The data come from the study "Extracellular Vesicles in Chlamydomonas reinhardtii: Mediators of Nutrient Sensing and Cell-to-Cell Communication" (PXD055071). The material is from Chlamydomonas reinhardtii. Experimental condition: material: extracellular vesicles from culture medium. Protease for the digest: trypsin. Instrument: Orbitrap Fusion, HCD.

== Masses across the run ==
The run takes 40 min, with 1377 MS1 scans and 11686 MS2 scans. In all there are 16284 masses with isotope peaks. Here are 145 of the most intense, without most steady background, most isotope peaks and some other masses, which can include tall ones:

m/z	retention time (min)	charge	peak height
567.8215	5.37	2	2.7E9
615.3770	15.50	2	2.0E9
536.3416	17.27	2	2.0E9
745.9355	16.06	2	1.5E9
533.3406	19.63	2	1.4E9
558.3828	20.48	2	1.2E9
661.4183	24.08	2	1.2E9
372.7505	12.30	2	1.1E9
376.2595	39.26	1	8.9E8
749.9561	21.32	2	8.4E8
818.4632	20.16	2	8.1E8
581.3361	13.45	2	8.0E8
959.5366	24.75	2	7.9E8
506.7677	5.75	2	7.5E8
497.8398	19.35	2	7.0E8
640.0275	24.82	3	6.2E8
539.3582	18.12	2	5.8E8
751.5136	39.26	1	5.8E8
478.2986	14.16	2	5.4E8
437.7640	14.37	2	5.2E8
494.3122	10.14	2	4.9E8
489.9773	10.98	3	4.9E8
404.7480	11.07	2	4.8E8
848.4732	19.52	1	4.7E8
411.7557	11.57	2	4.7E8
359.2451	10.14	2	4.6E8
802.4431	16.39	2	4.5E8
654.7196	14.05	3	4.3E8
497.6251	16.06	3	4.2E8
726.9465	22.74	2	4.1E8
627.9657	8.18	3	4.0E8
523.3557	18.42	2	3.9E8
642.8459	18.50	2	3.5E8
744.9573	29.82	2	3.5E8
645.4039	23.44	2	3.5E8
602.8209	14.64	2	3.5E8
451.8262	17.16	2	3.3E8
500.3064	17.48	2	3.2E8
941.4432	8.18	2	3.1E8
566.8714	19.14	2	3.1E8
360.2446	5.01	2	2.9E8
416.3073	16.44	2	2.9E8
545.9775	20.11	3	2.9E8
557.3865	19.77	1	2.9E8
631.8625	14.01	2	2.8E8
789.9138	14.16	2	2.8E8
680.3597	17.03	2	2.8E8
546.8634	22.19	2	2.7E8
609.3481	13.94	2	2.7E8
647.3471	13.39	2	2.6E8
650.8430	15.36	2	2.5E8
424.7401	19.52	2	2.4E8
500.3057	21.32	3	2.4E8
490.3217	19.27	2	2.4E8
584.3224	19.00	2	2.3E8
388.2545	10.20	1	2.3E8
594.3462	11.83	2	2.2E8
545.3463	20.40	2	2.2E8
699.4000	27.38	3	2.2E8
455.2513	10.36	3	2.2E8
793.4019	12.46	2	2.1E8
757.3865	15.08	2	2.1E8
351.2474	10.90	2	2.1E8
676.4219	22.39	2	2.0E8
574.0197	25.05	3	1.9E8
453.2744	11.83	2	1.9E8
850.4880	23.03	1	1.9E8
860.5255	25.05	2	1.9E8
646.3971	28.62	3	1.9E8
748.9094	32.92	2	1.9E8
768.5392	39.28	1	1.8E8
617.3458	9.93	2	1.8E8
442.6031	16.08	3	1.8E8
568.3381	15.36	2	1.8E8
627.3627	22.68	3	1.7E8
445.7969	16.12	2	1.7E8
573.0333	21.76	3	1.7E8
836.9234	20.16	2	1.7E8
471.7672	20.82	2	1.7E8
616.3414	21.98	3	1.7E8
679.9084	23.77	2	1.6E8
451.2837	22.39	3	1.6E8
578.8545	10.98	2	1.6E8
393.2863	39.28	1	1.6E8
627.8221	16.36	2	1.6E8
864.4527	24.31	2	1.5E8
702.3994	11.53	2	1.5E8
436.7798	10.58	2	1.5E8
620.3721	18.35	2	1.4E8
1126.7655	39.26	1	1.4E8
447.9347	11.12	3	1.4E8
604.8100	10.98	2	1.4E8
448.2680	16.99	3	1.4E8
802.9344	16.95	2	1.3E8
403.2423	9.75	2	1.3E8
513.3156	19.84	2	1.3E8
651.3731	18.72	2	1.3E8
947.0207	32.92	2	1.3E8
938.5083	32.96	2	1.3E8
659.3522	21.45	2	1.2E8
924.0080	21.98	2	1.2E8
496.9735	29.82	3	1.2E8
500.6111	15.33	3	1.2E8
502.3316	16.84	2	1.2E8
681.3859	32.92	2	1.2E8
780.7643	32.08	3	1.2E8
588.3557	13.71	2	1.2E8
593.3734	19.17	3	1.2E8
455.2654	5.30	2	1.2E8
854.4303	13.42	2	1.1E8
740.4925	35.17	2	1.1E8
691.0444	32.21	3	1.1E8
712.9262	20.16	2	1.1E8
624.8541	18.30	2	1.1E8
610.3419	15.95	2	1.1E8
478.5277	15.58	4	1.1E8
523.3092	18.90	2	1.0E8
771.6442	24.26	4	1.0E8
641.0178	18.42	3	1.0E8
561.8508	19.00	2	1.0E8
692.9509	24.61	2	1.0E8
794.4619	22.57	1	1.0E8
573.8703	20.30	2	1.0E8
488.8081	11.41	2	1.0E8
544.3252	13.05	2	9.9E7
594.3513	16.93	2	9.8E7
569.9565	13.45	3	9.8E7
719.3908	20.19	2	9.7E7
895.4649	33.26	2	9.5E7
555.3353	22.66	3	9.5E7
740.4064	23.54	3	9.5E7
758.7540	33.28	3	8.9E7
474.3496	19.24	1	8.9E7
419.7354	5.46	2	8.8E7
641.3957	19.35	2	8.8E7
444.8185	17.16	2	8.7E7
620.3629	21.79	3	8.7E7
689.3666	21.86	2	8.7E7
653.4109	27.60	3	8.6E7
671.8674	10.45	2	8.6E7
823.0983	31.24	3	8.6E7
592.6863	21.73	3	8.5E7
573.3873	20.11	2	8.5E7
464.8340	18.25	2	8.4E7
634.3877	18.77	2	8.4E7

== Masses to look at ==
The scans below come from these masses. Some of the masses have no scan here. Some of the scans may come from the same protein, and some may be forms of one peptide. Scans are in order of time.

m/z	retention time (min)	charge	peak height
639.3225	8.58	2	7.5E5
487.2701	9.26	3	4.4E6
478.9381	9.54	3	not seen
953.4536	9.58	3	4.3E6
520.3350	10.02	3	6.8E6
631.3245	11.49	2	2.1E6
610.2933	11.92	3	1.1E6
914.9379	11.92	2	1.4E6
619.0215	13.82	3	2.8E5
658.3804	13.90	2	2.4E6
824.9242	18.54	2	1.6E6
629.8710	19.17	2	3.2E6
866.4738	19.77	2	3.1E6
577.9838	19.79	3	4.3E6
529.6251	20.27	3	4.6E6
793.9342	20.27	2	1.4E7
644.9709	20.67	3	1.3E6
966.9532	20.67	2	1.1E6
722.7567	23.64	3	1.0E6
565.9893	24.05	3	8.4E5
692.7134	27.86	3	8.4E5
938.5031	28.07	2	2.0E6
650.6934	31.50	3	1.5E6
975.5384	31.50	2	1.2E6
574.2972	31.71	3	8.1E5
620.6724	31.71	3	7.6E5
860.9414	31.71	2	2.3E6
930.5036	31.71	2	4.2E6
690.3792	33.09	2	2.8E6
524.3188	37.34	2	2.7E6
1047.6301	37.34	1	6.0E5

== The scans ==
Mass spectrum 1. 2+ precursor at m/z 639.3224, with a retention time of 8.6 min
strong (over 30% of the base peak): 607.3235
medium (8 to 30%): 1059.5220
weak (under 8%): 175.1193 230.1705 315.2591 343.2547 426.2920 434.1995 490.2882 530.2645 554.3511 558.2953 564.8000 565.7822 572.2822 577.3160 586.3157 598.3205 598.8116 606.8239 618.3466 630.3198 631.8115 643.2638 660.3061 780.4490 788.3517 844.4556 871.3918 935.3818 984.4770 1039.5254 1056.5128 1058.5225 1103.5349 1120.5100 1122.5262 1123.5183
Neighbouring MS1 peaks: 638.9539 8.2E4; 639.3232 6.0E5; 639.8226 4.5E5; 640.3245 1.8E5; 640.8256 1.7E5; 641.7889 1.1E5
Candidate: (tmt)-LM(ox)QPEGSDR
Posterior probability: 99%
Source protein: Peptidase C1A papain C-terminal domain-containing protein (CHLRE_17g697300v5, A0A2K3CNP0)
Annotated peaks: p-64^2 at 607.3235, y1 at 175.1193, y8-64 at 871.3918, b8-64 at 1039.5254, y4 at 434.1995, tag ion at 230.1705, b3 at 618.3466, b3-64 at 554.3511, b5-64 at 780.4490, b1 at 343.2547, a1 at 315.2591, y6 at 660.3061, b8 at 1103.5349, p-18^2 at 630.3198, b5 at 844.4556, y7 at 788.3517, y8 at 935.3818, b2-64 at 426.2920, b2 at 490.2882, y6-17 at 643.2638

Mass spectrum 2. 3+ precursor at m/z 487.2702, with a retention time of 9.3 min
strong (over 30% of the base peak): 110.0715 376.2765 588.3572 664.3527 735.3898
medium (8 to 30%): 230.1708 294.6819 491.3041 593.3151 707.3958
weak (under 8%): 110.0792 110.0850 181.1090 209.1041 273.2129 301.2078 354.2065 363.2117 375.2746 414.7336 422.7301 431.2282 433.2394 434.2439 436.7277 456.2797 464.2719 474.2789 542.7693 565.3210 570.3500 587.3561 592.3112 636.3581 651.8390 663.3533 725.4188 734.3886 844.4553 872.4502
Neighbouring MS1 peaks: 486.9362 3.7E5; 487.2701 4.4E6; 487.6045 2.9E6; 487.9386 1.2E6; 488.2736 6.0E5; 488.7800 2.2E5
Candidate: (tmt)-AYEAAHPDK(tmt)
Posterior probability: 99%
Source protein: Uncharacterized protein (CHLRE_02g095146v5, A8JEG6)
Annotated peaks: y3 at 588.3572, b5 at 735.3898, imm(H) at 110.0715, b4 at 664.3527, y1 at 376.2765, y2 at 491.3041, b3 at 593.3151, y3^2 at 294.6819, a5 at 707.3958, tag ion at 230.1708, y4^2 at 363.2117, b6^2 at 436.7277, b2 at 464.2719, b6 at 872.4502, a4 at 636.3581, a6 at 844.4553, b1 at 301.2078, y4-18^2 at 354.2065, a3 at 565.3210, y4 at 725.4188, int(AH-28) at 181.1090, b8^2 at 542.7693, y2-17 at 474.2789, int(AH) at 209.1041, y3-18 at 570.3500, a1 at 273.2129

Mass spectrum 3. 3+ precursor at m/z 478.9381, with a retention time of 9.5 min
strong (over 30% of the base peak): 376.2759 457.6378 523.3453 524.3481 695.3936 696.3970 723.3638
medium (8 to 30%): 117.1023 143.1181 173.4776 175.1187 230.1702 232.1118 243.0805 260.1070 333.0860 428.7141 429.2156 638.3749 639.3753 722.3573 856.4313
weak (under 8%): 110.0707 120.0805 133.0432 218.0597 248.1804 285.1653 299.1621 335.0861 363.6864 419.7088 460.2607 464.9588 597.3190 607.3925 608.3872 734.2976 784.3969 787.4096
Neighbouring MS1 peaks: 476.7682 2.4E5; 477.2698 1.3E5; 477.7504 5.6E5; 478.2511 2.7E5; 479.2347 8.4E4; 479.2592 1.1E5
Candidate: (tmt)-ETHEAYVK(tmt)
Posterior probability: 90%
Source protein: Soluble inorganic pyrophosphatase 1, chloroplastic (ppa1, Q93Y52)
Annotated peaks: y1 at 376.2759, tag ion at 230.1702, b3^2 at 299.1621, b3 at 597.3190, imm(H) at 110.0707, b2 at 460.2607, b4^2 at 363.6864

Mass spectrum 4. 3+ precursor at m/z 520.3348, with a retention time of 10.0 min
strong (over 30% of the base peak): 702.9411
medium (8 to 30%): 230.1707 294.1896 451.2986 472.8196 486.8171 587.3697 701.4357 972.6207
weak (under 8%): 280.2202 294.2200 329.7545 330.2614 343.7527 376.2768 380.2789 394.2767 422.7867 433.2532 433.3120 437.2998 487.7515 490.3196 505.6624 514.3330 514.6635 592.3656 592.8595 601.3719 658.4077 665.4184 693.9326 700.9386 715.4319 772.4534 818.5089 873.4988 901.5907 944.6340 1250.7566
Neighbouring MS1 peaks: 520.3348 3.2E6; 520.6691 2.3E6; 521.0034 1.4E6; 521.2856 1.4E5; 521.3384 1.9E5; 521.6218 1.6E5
Candidate: (tmt)-K(tmt)VTGGAPNK(tmt)
Posterior probability: 99%
Source protein: Uncharacterized protein (CHLRE_14g617900v5, A8HNX3)
Annotated peaks: y3 at 587.3697, b6^2 at 486.8171, tag ion at 230.1707, b6 at 972.6207, b5^2 at 451.2986, y3^2 at 294.1896, p-17^3 at 514.6635, y6 at 772.4534, y7 at 873.4988, b3^2 at 394.2767, y2 at 490.3196, y1 at 376.2768, b2^2 at 343.7527, p-18^3 at 514.3330, a6 at 944.6340, b8^2 at 592.3656, b5 at 901.5907, y5 at 715.4319, b1^2 at 294.2200, y4 at 658.4077, b4^2 at 422.7867

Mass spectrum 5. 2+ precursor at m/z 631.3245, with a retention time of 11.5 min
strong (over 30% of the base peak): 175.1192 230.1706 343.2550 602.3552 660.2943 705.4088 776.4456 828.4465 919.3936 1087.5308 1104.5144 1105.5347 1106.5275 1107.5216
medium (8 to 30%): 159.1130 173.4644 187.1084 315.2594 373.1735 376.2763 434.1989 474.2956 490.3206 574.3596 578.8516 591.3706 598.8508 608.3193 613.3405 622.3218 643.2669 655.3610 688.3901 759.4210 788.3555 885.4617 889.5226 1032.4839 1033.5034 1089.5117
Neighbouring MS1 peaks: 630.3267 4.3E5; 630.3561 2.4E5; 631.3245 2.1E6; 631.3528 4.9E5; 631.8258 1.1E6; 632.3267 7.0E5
Against scan 1, this peptide measures about 16.00 Da lighter. Recurring here: scan 1's b1, y1, y4, y6 and y7. Moved by the same mass: scan 1's b2 to 474.2956, b3 to 602.3552, b5 to 828.4465, b8 to 1087.5308, y8 to 919.3936.
Candidate: (tmt)-LMQPEGSDR
Posterior probability: 99%
Source protein: Peptidase C1A papain C-terminal domain-containing protein (CHLRE_17g697300v5, A0A2K3CNP0)
Annotated peaks: b3 at 602.3552, tag ion at 230.1706, y8 at 919.3936, y1 at 175.1192, b8 at 1087.5308, y6 at 660.2943, b1 at 343.2550, b5 at 828.4465, y4 at 434.1989, b2 at 474.2956, a1 at 315.2594, y7 at 788.3555, p-18^2 at 622.3218, a3 at 574.3596, y6-17 at 643.2669, b6 at 885.4617

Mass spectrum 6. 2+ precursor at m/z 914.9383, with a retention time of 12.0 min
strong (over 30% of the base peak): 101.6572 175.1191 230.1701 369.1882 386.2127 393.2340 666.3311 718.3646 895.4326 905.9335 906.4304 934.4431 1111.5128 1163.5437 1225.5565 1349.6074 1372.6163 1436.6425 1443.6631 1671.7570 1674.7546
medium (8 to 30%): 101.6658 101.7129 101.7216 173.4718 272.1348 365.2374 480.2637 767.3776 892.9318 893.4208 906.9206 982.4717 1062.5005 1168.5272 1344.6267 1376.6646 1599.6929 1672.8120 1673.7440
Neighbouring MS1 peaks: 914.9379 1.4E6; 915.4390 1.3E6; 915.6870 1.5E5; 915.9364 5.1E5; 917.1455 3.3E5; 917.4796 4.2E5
Candidate: (tmt)-YSGETQSEGGFAPNR
Posterior probability: 99%
Source protein: Oxygen-evolving enhancer protein 2, chloroplastic (PSBP, P11471)
Annotated peaks: p-17^2 at 906.4304, y14 at 1436.6425, p-18^2 at 905.9335, tag ion at 230.1701, b12 at 1443.6631, y7 at 718.3646, y3-17 at 369.1882, b1 at 393.2340, b4 at 666.3311, y11 at 1163.5437, y13 at 1349.6074, b11 at 1372.6163, b8 at 1111.5128, b6 at 895.4326, y9 at 934.4431, b10 at 1225.5565, y1 at 175.1191, y3 at 386.2127, a1 at 365.2374, b2 at 480.2637, b5 at 767.3776, y10 at 1062.5005, b7 at 982.4717, y2-17 at 272.1348, a11 at 1344.6267, b9 at 1168.5272

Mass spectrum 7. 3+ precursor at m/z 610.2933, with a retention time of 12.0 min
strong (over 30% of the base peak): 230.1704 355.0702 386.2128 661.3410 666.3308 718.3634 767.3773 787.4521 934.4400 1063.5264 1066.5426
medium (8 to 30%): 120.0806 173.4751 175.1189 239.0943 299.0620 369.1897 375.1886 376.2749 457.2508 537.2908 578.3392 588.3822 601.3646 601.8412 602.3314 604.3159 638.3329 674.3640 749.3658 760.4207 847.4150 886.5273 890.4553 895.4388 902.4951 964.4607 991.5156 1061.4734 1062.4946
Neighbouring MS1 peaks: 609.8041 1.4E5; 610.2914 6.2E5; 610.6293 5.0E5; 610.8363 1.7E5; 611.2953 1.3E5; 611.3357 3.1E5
Same neutral mass as scan 6, at another charge and at about the same time. Recurring here: that scan's b4, b5, b6, y1, y3, y7, y9 and y10.
Candidate: (tmt)-YSGETQSEGGFAPNR
Posterior probability: 99%
Source protein: Oxygen-evolving enhancer protein 2, chloroplastic (PSBP, P11471)
Annotated peaks: y7 at 718.3634, b4 at 666.3308, y9 at 934.4400, b5 at 767.3773, tag ion at 230.1704, y3 at 386.2128, y6 at 661.3410, y1 at 175.1189, y8 at 847.4150, b6 at 895.4388, b3 at 537.2908, y4 at 457.2508, y10 at 1062.4946, b5-18 at 749.3658, y5 at 604.3159, y3-17 at 369.1897, imm(F) at 120.0806, a4 at 638.3329, b7-18 at 964.4607

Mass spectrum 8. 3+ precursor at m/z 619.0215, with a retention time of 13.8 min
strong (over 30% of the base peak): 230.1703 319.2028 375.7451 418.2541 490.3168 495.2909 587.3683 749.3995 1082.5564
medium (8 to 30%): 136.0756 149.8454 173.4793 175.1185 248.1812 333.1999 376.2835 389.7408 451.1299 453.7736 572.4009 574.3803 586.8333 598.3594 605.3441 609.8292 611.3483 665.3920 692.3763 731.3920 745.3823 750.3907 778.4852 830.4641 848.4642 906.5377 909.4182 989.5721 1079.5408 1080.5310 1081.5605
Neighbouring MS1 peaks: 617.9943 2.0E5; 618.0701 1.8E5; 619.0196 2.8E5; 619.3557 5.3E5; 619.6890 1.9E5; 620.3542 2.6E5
Candidate: (tmt)-H(cam)QLIGATVGSDNK(tmt)
Posterior probability: 50%
Source protein: Oxygen-evolving enhancer protein 2, chloroplastic (PSBP, P11471), if the peptide is right
Annotated peaks: y5 at 749.3995, b7-18^2 at 495.2909, tag ion at 230.1703, b5^2 at 418.2541, y2 at 490.3168, b3^2 at 333.1999, b6^2 at 453.7736, y4 at 692.3763, b4^2 at 389.7408, b3 at 665.3920, b4 at 778.4852, y6 at 848.4642, y5-18 at 731.3920, y10-18^2 at 586.8333, y3 at 605.3441, b6 at 906.5377, b7-18 at 989.5721, y6-18 at 830.4641

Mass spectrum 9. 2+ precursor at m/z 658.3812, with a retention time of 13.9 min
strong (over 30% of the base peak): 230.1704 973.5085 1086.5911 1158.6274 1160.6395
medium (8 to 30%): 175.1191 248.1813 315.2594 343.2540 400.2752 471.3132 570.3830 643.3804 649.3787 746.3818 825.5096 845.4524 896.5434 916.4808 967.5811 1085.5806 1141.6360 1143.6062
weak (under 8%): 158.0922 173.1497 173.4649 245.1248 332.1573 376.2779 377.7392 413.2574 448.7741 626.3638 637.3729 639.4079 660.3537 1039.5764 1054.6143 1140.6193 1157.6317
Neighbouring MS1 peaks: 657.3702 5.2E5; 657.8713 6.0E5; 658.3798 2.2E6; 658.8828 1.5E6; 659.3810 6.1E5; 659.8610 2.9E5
Candidate: (tmt)-LGAVSPAAASSR
Posterior probability: 99%
Source protein: Phosphodiesterase (CHLRE_02g143350v5, A0A2K3E413)
Annotated peaks: y11 at 973.5085, tag ion at 230.1704, p-18^2 at 649.3787, y8 at 746.3818, b1 at 343.2540, b4 at 570.3830, b3 at 471.3132, y1 at 175.1191, y9 at 845.4524, a1 at 315.2594, b7 at 825.5096, b8 at 896.5434, b9 at 967.5811, y10 at 916.4808, b11 at 1141.6360, b2 at 400.2752, b10 at 1054.6143, y2-17 at 245.1248, y3-17 at 332.1573, b5-18 at 639.4079, y1-17 at 158.0922

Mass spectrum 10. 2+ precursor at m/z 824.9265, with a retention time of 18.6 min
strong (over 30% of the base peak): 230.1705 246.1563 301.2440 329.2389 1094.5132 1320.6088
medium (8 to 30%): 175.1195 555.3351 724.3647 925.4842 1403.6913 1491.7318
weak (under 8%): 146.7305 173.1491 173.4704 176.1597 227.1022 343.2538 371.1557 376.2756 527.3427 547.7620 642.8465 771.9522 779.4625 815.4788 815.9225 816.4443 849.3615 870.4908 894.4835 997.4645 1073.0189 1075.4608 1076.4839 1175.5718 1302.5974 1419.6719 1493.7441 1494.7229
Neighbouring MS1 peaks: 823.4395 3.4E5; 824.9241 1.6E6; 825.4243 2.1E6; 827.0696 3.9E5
Candidate: (tmt)-VPEPGTDYSLDAR
Posterior probability: 99%
Source protein: Uncharacterized protein (CHLRE_11g477850v5, A0A2K3D8G2)
Annotated peaks: y12 at 1320.6088, b1 at 329.2389, tag ion at 230.1705, y2 at 246.1563, a1 at 301.2440, y10 at 1094.5132, y6 at 724.3647, b3 at 555.3351, b7 at 925.4842, b11 at 1403.6913, y1 at 175.1195, int(PGTD) at 371.1557, y10^2 at 547.7620, p-18^2 at 815.9225, y12-18 at 1302.5974, a3 at 527.3427, y9 at 997.4645, b9 at 1175.5718, int(PE) at 227.1022

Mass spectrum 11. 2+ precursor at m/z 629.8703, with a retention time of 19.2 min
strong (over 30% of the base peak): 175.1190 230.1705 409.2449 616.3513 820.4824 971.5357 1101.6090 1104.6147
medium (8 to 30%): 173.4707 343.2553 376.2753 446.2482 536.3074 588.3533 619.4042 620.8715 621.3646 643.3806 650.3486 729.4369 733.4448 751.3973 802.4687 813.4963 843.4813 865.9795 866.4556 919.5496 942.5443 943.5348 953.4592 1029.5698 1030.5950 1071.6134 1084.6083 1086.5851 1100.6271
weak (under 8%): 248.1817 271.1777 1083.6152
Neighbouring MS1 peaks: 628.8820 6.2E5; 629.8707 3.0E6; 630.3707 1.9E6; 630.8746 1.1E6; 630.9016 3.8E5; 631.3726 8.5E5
Candidate: (tmt)-SEGILNQIR
Posterior probability: 99%
Source protein: Large ribosomal subunit protein bL9c (CHLRE_12g556050v5, A0A2K3D5T7)
Annotated peaks: tag ion at 230.1705, y1 at 175.1190, b4 at 616.3513, b7 at 971.5357, b5 at 729.4369, y7 at 813.4963, b6 at 843.4813, p-18^2 at 620.8715, p-17^2 at 621.3646, b8 at 1084.6083, b2 at 446.2482, y8 at 942.5443, y5 at 643.3806, a4 at 588.3533, y2-17 at 271.1777

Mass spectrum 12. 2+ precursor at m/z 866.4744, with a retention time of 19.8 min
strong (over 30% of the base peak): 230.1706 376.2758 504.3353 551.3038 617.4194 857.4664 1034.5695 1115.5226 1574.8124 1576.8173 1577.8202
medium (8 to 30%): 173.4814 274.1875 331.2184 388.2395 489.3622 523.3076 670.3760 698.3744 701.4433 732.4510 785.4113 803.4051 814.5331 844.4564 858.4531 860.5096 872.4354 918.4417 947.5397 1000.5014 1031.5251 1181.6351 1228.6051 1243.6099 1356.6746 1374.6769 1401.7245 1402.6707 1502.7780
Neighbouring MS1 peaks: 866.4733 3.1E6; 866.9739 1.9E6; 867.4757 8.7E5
Candidate: (tmt)-TGYFSSQDIQK(tmt)
Posterior probability: 99%
Source protein: Peptidase C1A papain C-terminal domain-containing protein (CHLRE_17g697300v5, A0A2K3CNP0)
Annotated peaks: b8 at 1115.5226, tag ion at 230.1706, y3 at 617.4194, y1 at 376.2758, p-18^2 at 857.4664, y7 at 1034.5695, b3 at 551.3038, y2 at 504.3353, b4 at 698.3744, y10 at 1401.7245, y8 at 1181.6351, y6 at 947.5397, b9 at 1228.6051, b10 at 1356.6746, b1 at 331.2184, b5 at 785.4113, a3 at 523.3076, y4 at 732.4510, b7 at 1000.5014, b2 at 388.2395, b6 at 872.4354, a4 at 670.3760, y5 at 860.5096

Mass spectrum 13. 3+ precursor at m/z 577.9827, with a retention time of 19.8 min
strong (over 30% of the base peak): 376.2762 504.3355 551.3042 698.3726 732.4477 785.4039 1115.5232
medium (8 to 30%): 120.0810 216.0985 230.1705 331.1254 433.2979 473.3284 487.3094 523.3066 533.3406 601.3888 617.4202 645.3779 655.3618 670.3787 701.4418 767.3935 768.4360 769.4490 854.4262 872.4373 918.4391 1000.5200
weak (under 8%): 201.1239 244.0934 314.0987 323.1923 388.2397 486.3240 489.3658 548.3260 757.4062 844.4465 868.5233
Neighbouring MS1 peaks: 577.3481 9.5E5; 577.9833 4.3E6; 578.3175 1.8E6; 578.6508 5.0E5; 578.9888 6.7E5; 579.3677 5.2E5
The same neutral mass as scan 12, in a different charge state and at about the same time. Shared peaks include that scan's b4, b5, b6, b8, y1, y2, y3 and y4.
Candidate: (tmt)-TGYFSSQDIQK(tmt)
Posterior probability: 99%
Source protein: Peptidase C1A papain C-terminal domain-containing protein (CHLRE_17g697300v5, A0A2K3CNP0)
Annotated peaks: y2 at 504.3355, y1 at 376.2762, b3 at 551.3042, b4 at 698.3726, b8 at 1115.5232, b5 at 785.4039, y4 at 732.4477, y3 at 617.4202, y2-17 at 487.3094, tag ion at 230.1705, imm(F) at 120.0810, b6 at 872.4373, b5-18 at 767.3935, a4 at 670.3787, b6-18 at 854.4262, a3 at 523.3066, int(SQD) at 331.1254, int(SQ) at 216.0985, b2 at 388.2397, a5 at 757.4062, a6 at 844.4465, int(QD) at 244.0934, y2-18 at 486.3240

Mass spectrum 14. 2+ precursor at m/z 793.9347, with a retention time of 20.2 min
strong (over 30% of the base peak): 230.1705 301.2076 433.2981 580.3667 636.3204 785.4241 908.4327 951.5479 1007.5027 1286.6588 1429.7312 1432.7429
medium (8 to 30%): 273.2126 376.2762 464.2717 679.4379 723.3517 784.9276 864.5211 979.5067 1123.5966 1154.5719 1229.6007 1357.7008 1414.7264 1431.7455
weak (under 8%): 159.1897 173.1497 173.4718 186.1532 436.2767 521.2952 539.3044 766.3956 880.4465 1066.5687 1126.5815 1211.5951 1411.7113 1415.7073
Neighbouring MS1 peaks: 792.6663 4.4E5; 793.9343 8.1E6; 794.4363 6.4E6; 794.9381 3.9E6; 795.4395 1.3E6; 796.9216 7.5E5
Candidate: (tmt)-AYGDSANVFGK(tmt)
Posterior probability: 99%
Source protein: Oxygen-evolving enhancer protein 2, chloroplastic (PSBP, P11471)
Annotated peaks: b4 at 636.3204, y7 at 951.5479, tag ion at 230.1705, y3 at 580.3667, b7 at 908.4327, b8 at 1007.5027, y2 at 433.2981, b1 at 301.2076, p-17^2 at 785.4241, y10 at 1286.6588, y9 at 1123.5966, p-18^2 at 784.9276, b2 at 464.2717, b9 at 1154.5719, a1 at 273.2126, y1 at 376.2762, b5 at 723.3517, y4 at 679.4379, y6 at 864.5211, a8 at 979.5067, b3 at 521.2952, y8 at 1066.5687, b10 at 1211.5951, a2 at 436.2767, a9 at 1126.5815

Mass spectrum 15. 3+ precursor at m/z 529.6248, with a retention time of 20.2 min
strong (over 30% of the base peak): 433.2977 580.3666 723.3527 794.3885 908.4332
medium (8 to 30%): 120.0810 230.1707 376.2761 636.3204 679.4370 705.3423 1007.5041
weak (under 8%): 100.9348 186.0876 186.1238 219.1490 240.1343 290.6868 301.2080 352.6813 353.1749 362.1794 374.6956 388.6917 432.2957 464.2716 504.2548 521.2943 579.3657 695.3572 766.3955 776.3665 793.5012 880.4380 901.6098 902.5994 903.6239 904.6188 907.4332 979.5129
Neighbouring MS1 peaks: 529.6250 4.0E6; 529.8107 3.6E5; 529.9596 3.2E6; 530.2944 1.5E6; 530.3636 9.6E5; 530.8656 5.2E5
The same neutral mass as scan 14, at another charge and at about the same time. The peaks in common include scan 14's b4, b5, b7, b8, y1, y2, y3 and y4.
Candidate: (tmt)-AYGDSANVFGK(tmt)
Posterior probability: 99%
Source protein: Oxygen-evolving enhancer protein 2, chloroplastic (PSBP, P11471)
Annotated peaks: y3 at 580.3666, y2 at 433.2977, b7 at 908.4332, b6 at 794.3885, b5 at 723.3527, b4 at 636.3204, b5-18 at 705.3423, imm(F) at 120.0810, y1 at 376.2761, y4 at 679.4370, tag ion at 230.1707, b8 at 1007.5041, a7 at 880.4380, a6 at 766.3955, b2 at 464.2716, b3 at 521.2943, int(AN) at 186.0876, y3^2 at 290.6868, b1 at 301.2080, a5 at 695.3572, a8 at 979.5129

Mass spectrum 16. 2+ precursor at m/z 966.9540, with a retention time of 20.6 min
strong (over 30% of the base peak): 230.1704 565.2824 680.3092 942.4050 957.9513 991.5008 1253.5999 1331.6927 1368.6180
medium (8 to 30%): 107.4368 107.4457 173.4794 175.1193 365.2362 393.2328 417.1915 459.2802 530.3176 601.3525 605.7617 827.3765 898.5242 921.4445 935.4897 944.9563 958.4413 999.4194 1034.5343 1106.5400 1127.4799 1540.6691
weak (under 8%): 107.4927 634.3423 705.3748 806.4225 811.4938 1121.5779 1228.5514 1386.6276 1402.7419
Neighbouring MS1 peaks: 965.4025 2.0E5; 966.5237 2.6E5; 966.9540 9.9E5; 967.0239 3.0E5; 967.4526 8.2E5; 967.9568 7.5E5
Candidate: (tmt)-YGDDFDGQTASLC(cam)VR
Posterior probability: 99%
Source protein: a variant or close relative of Ferredoxin--NADP reductase, chloroplastic (PETH, P53991)
Annotated peaks: y9 at 991.5008, b6 at 942.4050, b4 at 680.3092, tag ion at 230.1704, y11 at 1253.5999, b3 at 565.2824, y12 at 1368.6180, p-18^2 at 957.9513, y1 at 175.1193, p-17^2 at 958.4413, b1 at 393.2328, b8 at 1127.4799, y14 at 1540.6691, y10 at 1106.5400, b5 at 827.3765, y3-17 at 417.1915, a1 at 365.2362, b7 at 999.4194, y7 at 806.4225, y6 at 705.3748, b11 at 1386.6276, b9 at 1228.5514, y5 at 634.3423

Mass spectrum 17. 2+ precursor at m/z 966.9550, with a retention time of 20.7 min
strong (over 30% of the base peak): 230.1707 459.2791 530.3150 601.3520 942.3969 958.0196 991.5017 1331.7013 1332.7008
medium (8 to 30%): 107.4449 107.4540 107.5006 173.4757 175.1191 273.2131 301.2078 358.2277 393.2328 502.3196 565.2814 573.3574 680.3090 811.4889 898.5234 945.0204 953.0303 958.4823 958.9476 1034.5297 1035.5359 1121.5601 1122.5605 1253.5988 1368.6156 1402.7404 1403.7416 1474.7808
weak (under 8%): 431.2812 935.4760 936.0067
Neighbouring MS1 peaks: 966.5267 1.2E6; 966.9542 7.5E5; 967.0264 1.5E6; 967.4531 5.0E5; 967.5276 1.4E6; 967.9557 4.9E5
The same precursor as scan 16 and at about the same time. The peaks in common include that scan's b1, b3, b4, b6, y1, y9, y11 and y12.
Candidate: (tmt)-YGDDFDGQTASLC(cam)VR
Posterior probability: 90%
Source protein: a variant or close relative of Ferredoxin--NADP reductase, chloroplastic (PETH, P53991)
Annotated peaks: tag ion at 230.1707, y9 at 991.5017, b6 at 942.3969, b4 at 680.3090, y1 at 175.1191, b3 at 565.2814, y11 at 1253.5988, y12 at 1368.6156, b1 at 393.2328

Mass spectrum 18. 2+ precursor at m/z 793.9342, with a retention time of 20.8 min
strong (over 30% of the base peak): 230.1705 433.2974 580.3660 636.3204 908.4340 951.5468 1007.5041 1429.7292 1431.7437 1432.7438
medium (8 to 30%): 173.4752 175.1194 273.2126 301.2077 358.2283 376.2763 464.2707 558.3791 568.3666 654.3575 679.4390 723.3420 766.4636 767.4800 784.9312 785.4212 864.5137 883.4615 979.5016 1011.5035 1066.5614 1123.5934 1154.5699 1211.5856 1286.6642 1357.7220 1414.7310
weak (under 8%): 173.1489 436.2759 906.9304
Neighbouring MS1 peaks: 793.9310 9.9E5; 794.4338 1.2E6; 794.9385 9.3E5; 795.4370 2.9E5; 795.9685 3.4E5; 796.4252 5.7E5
Same precursor as scan 14. The peaks in common include scan 14's y1, y2, y3, y4, y6, y7, y9 and y10.
Candidate: (tmt)-AYGDSANVFGK(tmt)
Posterior probability: 99%
Source protein: Oxygen-evolving enhancer protein 2, chloroplastic (PSBP, P11471)
Annotated peaks: tag ion at 230.1705, b4 at 636.3204, y7 at 951.5468, y3 at 580.3660, b7 at 908.4340, b8 at 1007.5041, y2 at 433.2974, y10 at 1286.6642, y9 at 1123.5934, b1 at 301.2077, p-17^2 at 785.4212, y1 at 376.2763, p-18^2 at 784.9312, b9 at 1154.5699, y4 at 679.4390, b2 at 464.2707, a1 at 273.2126, a8 at 979.5016, y6 at 864.5137, b10 at 1211.5856, a2 at 436.2759

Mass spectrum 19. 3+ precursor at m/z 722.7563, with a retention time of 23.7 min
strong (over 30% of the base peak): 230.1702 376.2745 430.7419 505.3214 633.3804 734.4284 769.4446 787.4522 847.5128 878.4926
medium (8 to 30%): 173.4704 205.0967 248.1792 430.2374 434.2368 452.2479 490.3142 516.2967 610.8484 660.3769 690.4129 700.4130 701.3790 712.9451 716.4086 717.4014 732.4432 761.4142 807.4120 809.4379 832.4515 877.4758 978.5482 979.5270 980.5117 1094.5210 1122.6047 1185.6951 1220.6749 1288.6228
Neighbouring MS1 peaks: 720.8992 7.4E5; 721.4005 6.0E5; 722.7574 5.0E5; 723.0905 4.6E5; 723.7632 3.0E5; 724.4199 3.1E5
Candidate: (tmt)-IQQTSPPPAAVLTQEK(tmt)
Posterior probability: 99%
Source protein: Sugar phosphate transporter domain-containing protein (CHLRE_09g415900v5, A0A2K3DG09)
Annotated peaks: b5 at 787.4522, y1 at 376.2745, y4 at 734.4284, tag ion at 230.1702, y2 at 505.3214, y3 at 633.3804, b5-18 at 769.4446, y5 at 847.5128, y4-18 at 716.4086, y11^2 at 690.4129, b4 at 700.4130, b10 at 1220.6749, y4-17 at 717.4014, y9 at 1185.6951

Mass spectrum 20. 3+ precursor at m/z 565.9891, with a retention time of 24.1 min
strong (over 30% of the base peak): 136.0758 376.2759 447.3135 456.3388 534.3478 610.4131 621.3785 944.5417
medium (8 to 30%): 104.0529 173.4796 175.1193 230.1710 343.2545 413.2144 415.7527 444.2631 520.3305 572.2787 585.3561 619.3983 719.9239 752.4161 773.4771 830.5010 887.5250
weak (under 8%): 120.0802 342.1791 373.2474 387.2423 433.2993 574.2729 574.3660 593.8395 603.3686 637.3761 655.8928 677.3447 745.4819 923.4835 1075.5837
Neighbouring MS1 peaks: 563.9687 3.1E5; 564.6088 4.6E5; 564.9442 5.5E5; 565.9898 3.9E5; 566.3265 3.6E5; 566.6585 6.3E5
Candidate: (tmt)-IIPGYGGGMSSAK(tmt)
Posterior probability: 99%
Source protein: Uncharacterized protein (CHLRE_06g294950v5, A0A2K3DQI2)
Annotated peaks: y4 at 621.3785, b8 at 944.5417, b2 at 456.3388, y3 at 534.3478, b4 at 610.4131, y1 at 376.2759, y2 at 447.3135, imm(Y) at 136.0758, b5 at 773.4771, tag ion at 230.1710, imm(M) at 104.0529, b1 at 343.2545, y5 at 752.4161, b7 at 887.5250, b6 at 830.5010, b9 at 1075.5837, y8 at 923.4835, a5 at 745.4819, y4-18 at 603.3686

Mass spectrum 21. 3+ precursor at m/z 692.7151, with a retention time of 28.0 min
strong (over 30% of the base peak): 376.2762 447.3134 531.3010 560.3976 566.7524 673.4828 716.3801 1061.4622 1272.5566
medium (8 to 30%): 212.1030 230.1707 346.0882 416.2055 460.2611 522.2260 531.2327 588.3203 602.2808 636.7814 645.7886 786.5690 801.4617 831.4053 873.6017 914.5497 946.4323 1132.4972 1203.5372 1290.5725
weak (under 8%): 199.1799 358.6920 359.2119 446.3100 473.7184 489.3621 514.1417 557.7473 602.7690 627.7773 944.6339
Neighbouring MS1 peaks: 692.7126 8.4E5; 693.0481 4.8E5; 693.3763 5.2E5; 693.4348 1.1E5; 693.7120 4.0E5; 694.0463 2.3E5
Candidate: (tmt)-ETAGQDDDAASLLLAK(tmt)
Posterior probability: 99%
Source protein: Uncharacterized protein (CHLRE_11g477850v5, A0A2K3D8G2)
Annotated peaks: y2 at 447.3134, y3 at 560.3976, y1 at 376.2762, y4 at 673.4828, b11-18 at 1272.5566, b8 at 1061.4622, b5 at 716.3801, b3 at 531.3010, b9 at 1132.4972, b6 at 831.4053, b4 at 588.3203, y6 at 873.6017, int(DDD) at 346.0882, tag ion at 230.1707, b7 at 946.4323, y5 at 786.5690, b10 at 1203.5372, b11 at 1290.5725, b2 at 460.2611, y7 at 944.6339, b1 at 359.2119

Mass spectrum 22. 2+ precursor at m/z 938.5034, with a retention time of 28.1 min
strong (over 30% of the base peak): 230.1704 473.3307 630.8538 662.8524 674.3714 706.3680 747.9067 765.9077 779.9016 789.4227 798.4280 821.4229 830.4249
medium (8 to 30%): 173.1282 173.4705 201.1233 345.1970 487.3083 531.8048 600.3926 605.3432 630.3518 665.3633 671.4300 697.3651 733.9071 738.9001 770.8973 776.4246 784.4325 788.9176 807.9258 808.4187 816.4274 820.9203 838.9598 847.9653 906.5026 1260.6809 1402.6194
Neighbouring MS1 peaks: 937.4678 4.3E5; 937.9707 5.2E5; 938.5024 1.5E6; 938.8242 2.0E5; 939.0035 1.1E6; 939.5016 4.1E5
Candidate: (tmt)-K(tmt)EAM(ox)GAFDSFTVV
Posterior probability: 98%
Source protein: Oxygen-evolving enhancer protein 2, chloroplastic (PSBP, P11471)
Annotated peaks: b11-18^2 at 821.4229, b8^2 at 662.8524, b9^2 at 706.3680, b11^2 at 830.4249, b10^2 at 779.9016, tag ion at 230.1704, p-64^2 at 906.5026, b10-18^2 at 770.8973, b9-18^2 at 697.3651, b7^2 at 605.3432, b6^2 at 531.8048

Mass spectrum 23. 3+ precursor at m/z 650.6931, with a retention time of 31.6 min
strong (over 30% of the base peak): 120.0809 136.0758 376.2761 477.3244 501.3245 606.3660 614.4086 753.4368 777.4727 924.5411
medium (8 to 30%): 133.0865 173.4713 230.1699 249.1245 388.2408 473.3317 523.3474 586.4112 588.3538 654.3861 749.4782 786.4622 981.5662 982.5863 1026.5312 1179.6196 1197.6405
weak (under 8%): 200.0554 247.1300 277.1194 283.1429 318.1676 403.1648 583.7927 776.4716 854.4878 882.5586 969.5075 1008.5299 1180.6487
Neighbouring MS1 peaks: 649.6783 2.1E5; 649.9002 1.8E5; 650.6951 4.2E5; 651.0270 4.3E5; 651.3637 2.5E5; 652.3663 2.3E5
Candidate: (tmt)-GTIIYFGN(deam)TFETK(tmt)
Posterior probability: 99%
Source protein: Uncharacterized protein (CHLRE_10g463370v5, A0A2K3DC16)
Annotated peaks: b4 at 614.4086, b5 at 777.4727, y4 at 753.4368, y3 at 606.3660, y2 at 477.3244, imm(F) at 120.0809, y1 at 376.2761, b3 at 501.3245, imm(Y) at 136.0758, b6 at 924.5411, y7 at 1026.5312, b7 at 981.5662, tag ion at 230.1699, y3-18 at 588.3538, b9 at 1197.6405, a3 at 473.3317, a5 at 749.4782, b2 at 388.2408, b9-18 at 1179.6196, int(TF) at 249.1245, a4 at 586.4112, y6 at 969.5075, int(FE) at 277.1194, y5 at 854.4878, y7-18 at 1008.5299

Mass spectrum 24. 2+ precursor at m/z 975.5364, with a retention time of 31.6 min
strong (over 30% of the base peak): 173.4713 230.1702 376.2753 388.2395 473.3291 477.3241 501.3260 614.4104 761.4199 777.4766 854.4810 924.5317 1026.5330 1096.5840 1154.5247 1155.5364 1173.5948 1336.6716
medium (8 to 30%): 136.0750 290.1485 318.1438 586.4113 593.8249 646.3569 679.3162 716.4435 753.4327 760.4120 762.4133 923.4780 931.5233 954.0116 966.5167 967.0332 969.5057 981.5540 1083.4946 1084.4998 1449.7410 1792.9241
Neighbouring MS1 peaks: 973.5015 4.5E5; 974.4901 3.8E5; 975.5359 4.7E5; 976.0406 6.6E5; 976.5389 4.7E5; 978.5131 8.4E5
Same neutral mass as scan 23, in a different charge state and at about the same time. Shared peaks include scan 23's b6, b7, y1, y2, y4, y5, y6 and y7.
Candidate: (tmt)-GTIIYFGN(deam)TFETK(tmt)
Posterior probability: 99%
Source protein: Uncharacterized protein (CHLRE_10g463370v5, A0A2K3DC16)
Annotated peaks: y5 at 854.4810, a3 at 473.3291, b4 at 614.4104, b3 at 501.3260, tag ion at 230.1702, y7 at 1026.5330, y9 at 1336.6716, y1 at 376.2753, b5 at 777.4766, b8 at 1096.5840, y2 at 477.3241, y8 at 1173.5948, b2 at 388.2395, b6 at 924.5317, p-17^2 at 967.0332, p-18^2 at 966.5167, y4 at 753.4327, a4 at 586.4113, y6 at 969.5057, imm(Y) at 136.0750, b7 at 981.5540, y10 at 1449.7410

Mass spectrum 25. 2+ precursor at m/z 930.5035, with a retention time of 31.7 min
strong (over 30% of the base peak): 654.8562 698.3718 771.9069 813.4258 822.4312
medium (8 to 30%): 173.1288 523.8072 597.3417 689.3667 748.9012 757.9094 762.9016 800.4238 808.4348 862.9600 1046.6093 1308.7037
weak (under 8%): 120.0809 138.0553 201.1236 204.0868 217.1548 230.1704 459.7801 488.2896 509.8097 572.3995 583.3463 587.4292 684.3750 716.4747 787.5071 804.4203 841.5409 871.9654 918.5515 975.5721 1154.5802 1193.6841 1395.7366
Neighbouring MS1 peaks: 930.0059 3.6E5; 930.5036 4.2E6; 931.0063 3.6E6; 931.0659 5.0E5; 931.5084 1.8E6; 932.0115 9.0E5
Against scan 22, this peptide measures about 16.00 Da lighter. Moved by the same mass, divided by the ion's charge: scan 22's b6^2 to 523.8072, b7^2 to 597.3417, b8^2 to 654.8562, b9^2 to 698.3718, b10^2 to 771.9069.
Candidate: (tmt)-K(tmt)EAMGAFDSFTVV
Posterior probability: 99%
Source protein: Oxygen-evolving enhancer protein 2, chloroplastic (PSBP, P11471)
Annotated peaks: b11-18^2 at 813.4258, b8^2 at 654.8562, b9^2 at 698.3718, b11^2 at 822.4312, b10^2 at 771.9069, b9-18^2 at 689.3667, b10-18^2 at 762.9016, b6^2 at 523.8072, b7^2 at 597.3417, b8 at 1308.7037, b6 at 1046.6093, b12-18^2 at 862.9600, int(TV-28) at 173.1288, b4 at 918.5515, int(TV) at 201.1236, imm(F) at 120.0809, b9 at 1395.7366, tag ion at 230.1704, b3 at 787.5071, b12^2 at 871.9654, b2 at 716.4747, b1 at 587.4292, b7 at 1193.6841, b5 at 975.5721, y2 at 217.1548

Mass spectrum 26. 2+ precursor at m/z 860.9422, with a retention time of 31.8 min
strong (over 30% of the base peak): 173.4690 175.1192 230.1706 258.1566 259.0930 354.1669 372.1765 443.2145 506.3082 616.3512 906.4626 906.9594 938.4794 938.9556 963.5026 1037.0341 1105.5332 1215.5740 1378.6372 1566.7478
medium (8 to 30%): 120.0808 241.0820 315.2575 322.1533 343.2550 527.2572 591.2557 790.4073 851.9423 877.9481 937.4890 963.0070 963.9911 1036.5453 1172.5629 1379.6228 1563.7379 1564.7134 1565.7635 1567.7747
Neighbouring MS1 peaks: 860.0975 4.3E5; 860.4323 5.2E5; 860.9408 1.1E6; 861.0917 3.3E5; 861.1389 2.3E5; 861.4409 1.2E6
Candidate: (tmt)-LSADSSFYDIAFR
Posterior probability: 99%
Source protein: Peptidase C1A papain C-terminal domain-containing protein (CHLRE_17g697300v5, A0A2K3CNP0)
Annotated peaks: y4 at 506.3082, b9 at 1215.5740, y9 at 1105.5332, tag ion at 230.1706, y12 at 1378.6372, b4 at 616.3512, y1 at 175.1192, b1 at 343.2550, b7 at 937.4890, p-18^2 at 851.9423, imm(F) at 120.0808, a1 at 315.2575

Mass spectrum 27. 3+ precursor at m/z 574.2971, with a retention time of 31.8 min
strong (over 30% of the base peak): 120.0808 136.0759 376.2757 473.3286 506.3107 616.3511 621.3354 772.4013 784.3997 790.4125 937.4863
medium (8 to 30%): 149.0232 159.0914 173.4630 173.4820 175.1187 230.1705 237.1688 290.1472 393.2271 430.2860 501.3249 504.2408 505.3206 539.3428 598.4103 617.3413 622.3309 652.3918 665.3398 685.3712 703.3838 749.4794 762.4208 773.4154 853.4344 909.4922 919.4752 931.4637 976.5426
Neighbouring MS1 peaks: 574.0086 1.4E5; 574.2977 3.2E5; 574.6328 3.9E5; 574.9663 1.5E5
Same neutral mass as scan 26, at another charge and at about the same time. Recurring here: that scan's b4, b7, y1 and y4.
Candidate: (tmt)-LSADSSFYDIAFR
Posterior probability: 99%
Source protein: Peptidase C1A papain C-terminal domain-containing protein (CHLRE_17g697300v5, A0A2K3CNP0)
Annotated peaks: imm(F) at 120.0808, y6 at 784.3997, y5 at 621.3354, b6 at 790.4125, a3 at 473.3286, b6-18 at 772.4013, y4 at 506.3107, imm(Y) at 136.0759, b4 at 616.3511, b7 at 937.4863, y3 at 393.2271, b5 at 703.3838, y7 at 931.4637, tag ion at 230.1705, y1 at 175.1187, a6 at 762.4208, b5-18 at 685.3712, b3 at 501.3249, a7 at 909.4922, b7-18 at 919.4752, b2 at 430.2860

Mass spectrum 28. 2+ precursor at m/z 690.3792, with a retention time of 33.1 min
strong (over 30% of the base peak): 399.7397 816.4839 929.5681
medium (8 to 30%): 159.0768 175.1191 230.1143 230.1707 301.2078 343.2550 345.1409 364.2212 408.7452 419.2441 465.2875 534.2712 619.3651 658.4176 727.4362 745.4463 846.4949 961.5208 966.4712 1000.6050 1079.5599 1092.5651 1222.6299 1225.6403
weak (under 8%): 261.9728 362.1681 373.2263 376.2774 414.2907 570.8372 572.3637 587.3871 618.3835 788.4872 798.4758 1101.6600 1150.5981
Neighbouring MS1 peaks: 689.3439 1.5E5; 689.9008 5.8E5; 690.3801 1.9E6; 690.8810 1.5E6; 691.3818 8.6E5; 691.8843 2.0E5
Candidate: (tmt)-AIGFIDDMIR
Posterior probability: 99%
Source protein: Uncharacterized protein (CHLRE_06g294950v5, A0A2K3DQI2)
Annotated peaks: b7 at 961.5208, y3 at 419.2441, y4 at 534.2712, tag ion at 230.1707, b6 at 846.4949, b1 at 301.2078, y9 at 1079.5599, y8 at 966.4712, b8 at 1092.5651, y1 at 175.1191, b4 at 618.3835, b2 at 414.2907

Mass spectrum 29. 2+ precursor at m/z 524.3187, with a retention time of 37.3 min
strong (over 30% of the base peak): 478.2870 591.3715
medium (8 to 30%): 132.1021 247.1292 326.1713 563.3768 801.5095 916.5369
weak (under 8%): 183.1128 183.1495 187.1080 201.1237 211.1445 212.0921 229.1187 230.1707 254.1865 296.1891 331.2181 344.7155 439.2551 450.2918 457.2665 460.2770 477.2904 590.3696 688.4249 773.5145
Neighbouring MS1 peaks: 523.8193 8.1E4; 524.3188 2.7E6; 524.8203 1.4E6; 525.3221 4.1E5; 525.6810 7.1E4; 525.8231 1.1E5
Candidate: (tmt)-TFLPLDL
Posterior probability: 99%
Source protein: Uncharacterized protein (CHLRE_14g617900v5, A8HNX3)
Annotated peaks: b3 at 591.3715, b2 at 478.2870, int(PLD) at 326.1713, b6 at 916.5369, y2 at 247.1292, b5 at 801.5095, a3 at 563.3768, y1 at 132.1021, int(LP-28) at 183.1495, a5 at 773.5145, b4 at 688.4249, b1 at 331.2181, int(LP) at 211.1445, y4 at 457.2665, y2-18 at 229.1187, a2 at 450.2918, b2-18 at 460.2770, tag ion at 230.1707, y4-18 at 439.2551

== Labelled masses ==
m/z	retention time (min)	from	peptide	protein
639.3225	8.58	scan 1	(tmt)-LM(ox)QPEGSDR	Peptidase C1A papain C-terminal domain-containing protein (A0A2K3CNP0)
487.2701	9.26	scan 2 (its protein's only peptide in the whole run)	(tmt)-AYEAAHPDK(tmt)	Uncharacterized protein (A8JEG6) (rests on one peptide)
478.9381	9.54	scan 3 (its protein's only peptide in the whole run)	(tmt)-ETHEAYVK(tmt)	ppa1 (rests on one peptide)
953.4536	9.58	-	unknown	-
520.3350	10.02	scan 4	(tmt)-K(tmt)VTGGAPNK(tmt)	Uncharacterized protein (A8HNX3)
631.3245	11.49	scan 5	(tmt)-LMQPEGSDR	Peptidase C1A papain C-terminal domain-containing protein (A0A2K3CNP0)
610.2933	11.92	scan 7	(tmt)-YSGETQSEGGFAPNR	PSBP
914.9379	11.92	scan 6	(tmt)-YSGETQSEGGFAPNR	PSBP
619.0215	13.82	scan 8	(tmt)-H(cam)QLIGATVGSDNK(tmt) (only a guess)	PSBP, if the peptide is right
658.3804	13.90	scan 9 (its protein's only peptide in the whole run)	(tmt)-LGAVSPAAASSR	Phosphodiesterase (A0A2K3E413) (rests on one peptide)
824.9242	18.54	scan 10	(tmt)-VPEPGTDYSLDAR	Uncharacterized protein (A0A2K3D8G2)
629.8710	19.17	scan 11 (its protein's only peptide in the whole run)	(tmt)-SEGILNQIR	Large ribosomal subunit protein bL9c (A0A2K3D5T7) (rests on one peptide)
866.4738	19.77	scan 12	(tmt)-TGYFSSQDIQK(tmt)	Peptidase C1A papain C-terminal domain-containing protein (A0A2K3CNP0)
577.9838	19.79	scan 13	(tmt)-TGYFSSQDIQK(tmt)	Peptidase C1A papain C-terminal domain-containing protein (A0A2K3CNP0)
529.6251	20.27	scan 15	(tmt)-AYGDSANVFGK(tmt)	PSBP
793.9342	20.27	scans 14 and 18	(tmt)-AYGDSANVFGK(tmt)	PSBP
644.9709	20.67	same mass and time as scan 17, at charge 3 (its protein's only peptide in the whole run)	(tmt)-YGDDFDGQTASLC(cam)VR	a variant or close relative of PETH (rests on one peptide)
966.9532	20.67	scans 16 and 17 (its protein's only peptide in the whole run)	(tmt)-YGDDFDGQTASLC(cam)VR	a variant or close relative of PETH (rests on one peptide)
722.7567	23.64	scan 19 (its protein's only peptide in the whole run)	(tmt)-IQQTSPPPAAVLTQEK(tmt)	Sugar phosphate transporter domain-containing protein (A0A2K3DG09) (rests on one peptide)
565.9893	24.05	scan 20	(tmt)-IIPGYGGGMSSAK(tmt)	Uncharacterized protein (A0A2K3DQI2)
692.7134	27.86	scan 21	(tmt)-ETAGQDDDAASLLLAK(tmt)	Uncharacterized protein (A0A2K3D8G2)
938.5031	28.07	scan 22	(tmt)-K(tmt)EAM(ox)GAFDSFTVV	PSBP
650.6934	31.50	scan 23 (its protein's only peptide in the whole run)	(tmt)-GTIIYFGN(deam)TFETK(tmt)	Uncharacterized protein (A0A2K3DC16) (rests on one peptide)
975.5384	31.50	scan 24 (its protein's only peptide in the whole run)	(tmt)-GTIIYFGN(deam)TFETK(tmt)	Uncharacterized protein (A0A2K3DC16) (rests on one peptide)
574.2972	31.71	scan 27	(tmt)-LSADSSFYDIAFR	Peptidase C1A papain C-terminal domain-containing protein (A0A2K3CNP0)
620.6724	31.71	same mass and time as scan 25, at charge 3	(tmt)-K(tmt)EAMGAFDSFTVV	PSBP
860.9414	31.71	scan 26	(tmt)-LSADSSFYDIAFR	Peptidase C1A papain C-terminal domain-containing protein (A0A2K3CNP0)
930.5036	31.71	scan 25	(tmt)-K(tmt)EAMGAFDSFTVV	PSBP
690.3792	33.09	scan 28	(tmt)-AIGFIDDMIR	Uncharacterized protein (A0A2K3DQI2)
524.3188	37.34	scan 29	(tmt)-TFLPLDL	Uncharacterized protein (A8HNX3)
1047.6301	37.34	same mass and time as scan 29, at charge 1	(tmt)-TFLPLDL	Uncharacterized protein (A8HNX3)

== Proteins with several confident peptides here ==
- Scans 1, 5, 12, 13, 26 and 27: 3 peptides of Peptidase C1A papain C-terminal domain-containing protein (CHLRE_17g697300v5, A0A2K3CNP0). These scans cover residues 521-529, 1385-1395 and 1796-1808 of its 2118 residues.
- Scans 4 and 29: 2 peptides of Uncharacterized protein (CHLRE_14g617900v5, A8HNX3). These scans cover residues 35-43 and 84-90 of its 130 residues.
- Scans 6, 7, 14, 15, 18, 22 and 25: 3 peptides of Oxygen-evolving enhancer protein 2, chloroplastic (PSBP, P11471). These scans cover residues 58-68, 150-164 and 233-245 of its 245 residues. Scan 8 may belong here too.
- Scans 10 and 21: 2 peptides of Uncharacterized protein (CHLRE_11g477850v5, A0A2K3D8G2). These scans cover residues 156-171 and 921-933 of its 1060 residues.
- Scans 20 and 28: 2 peptides of Uncharacterized protein (CHLRE_06g294950v5, A0A2K3DQI2). These scans cover residues 258-270 and 307-316 of its 374 residues.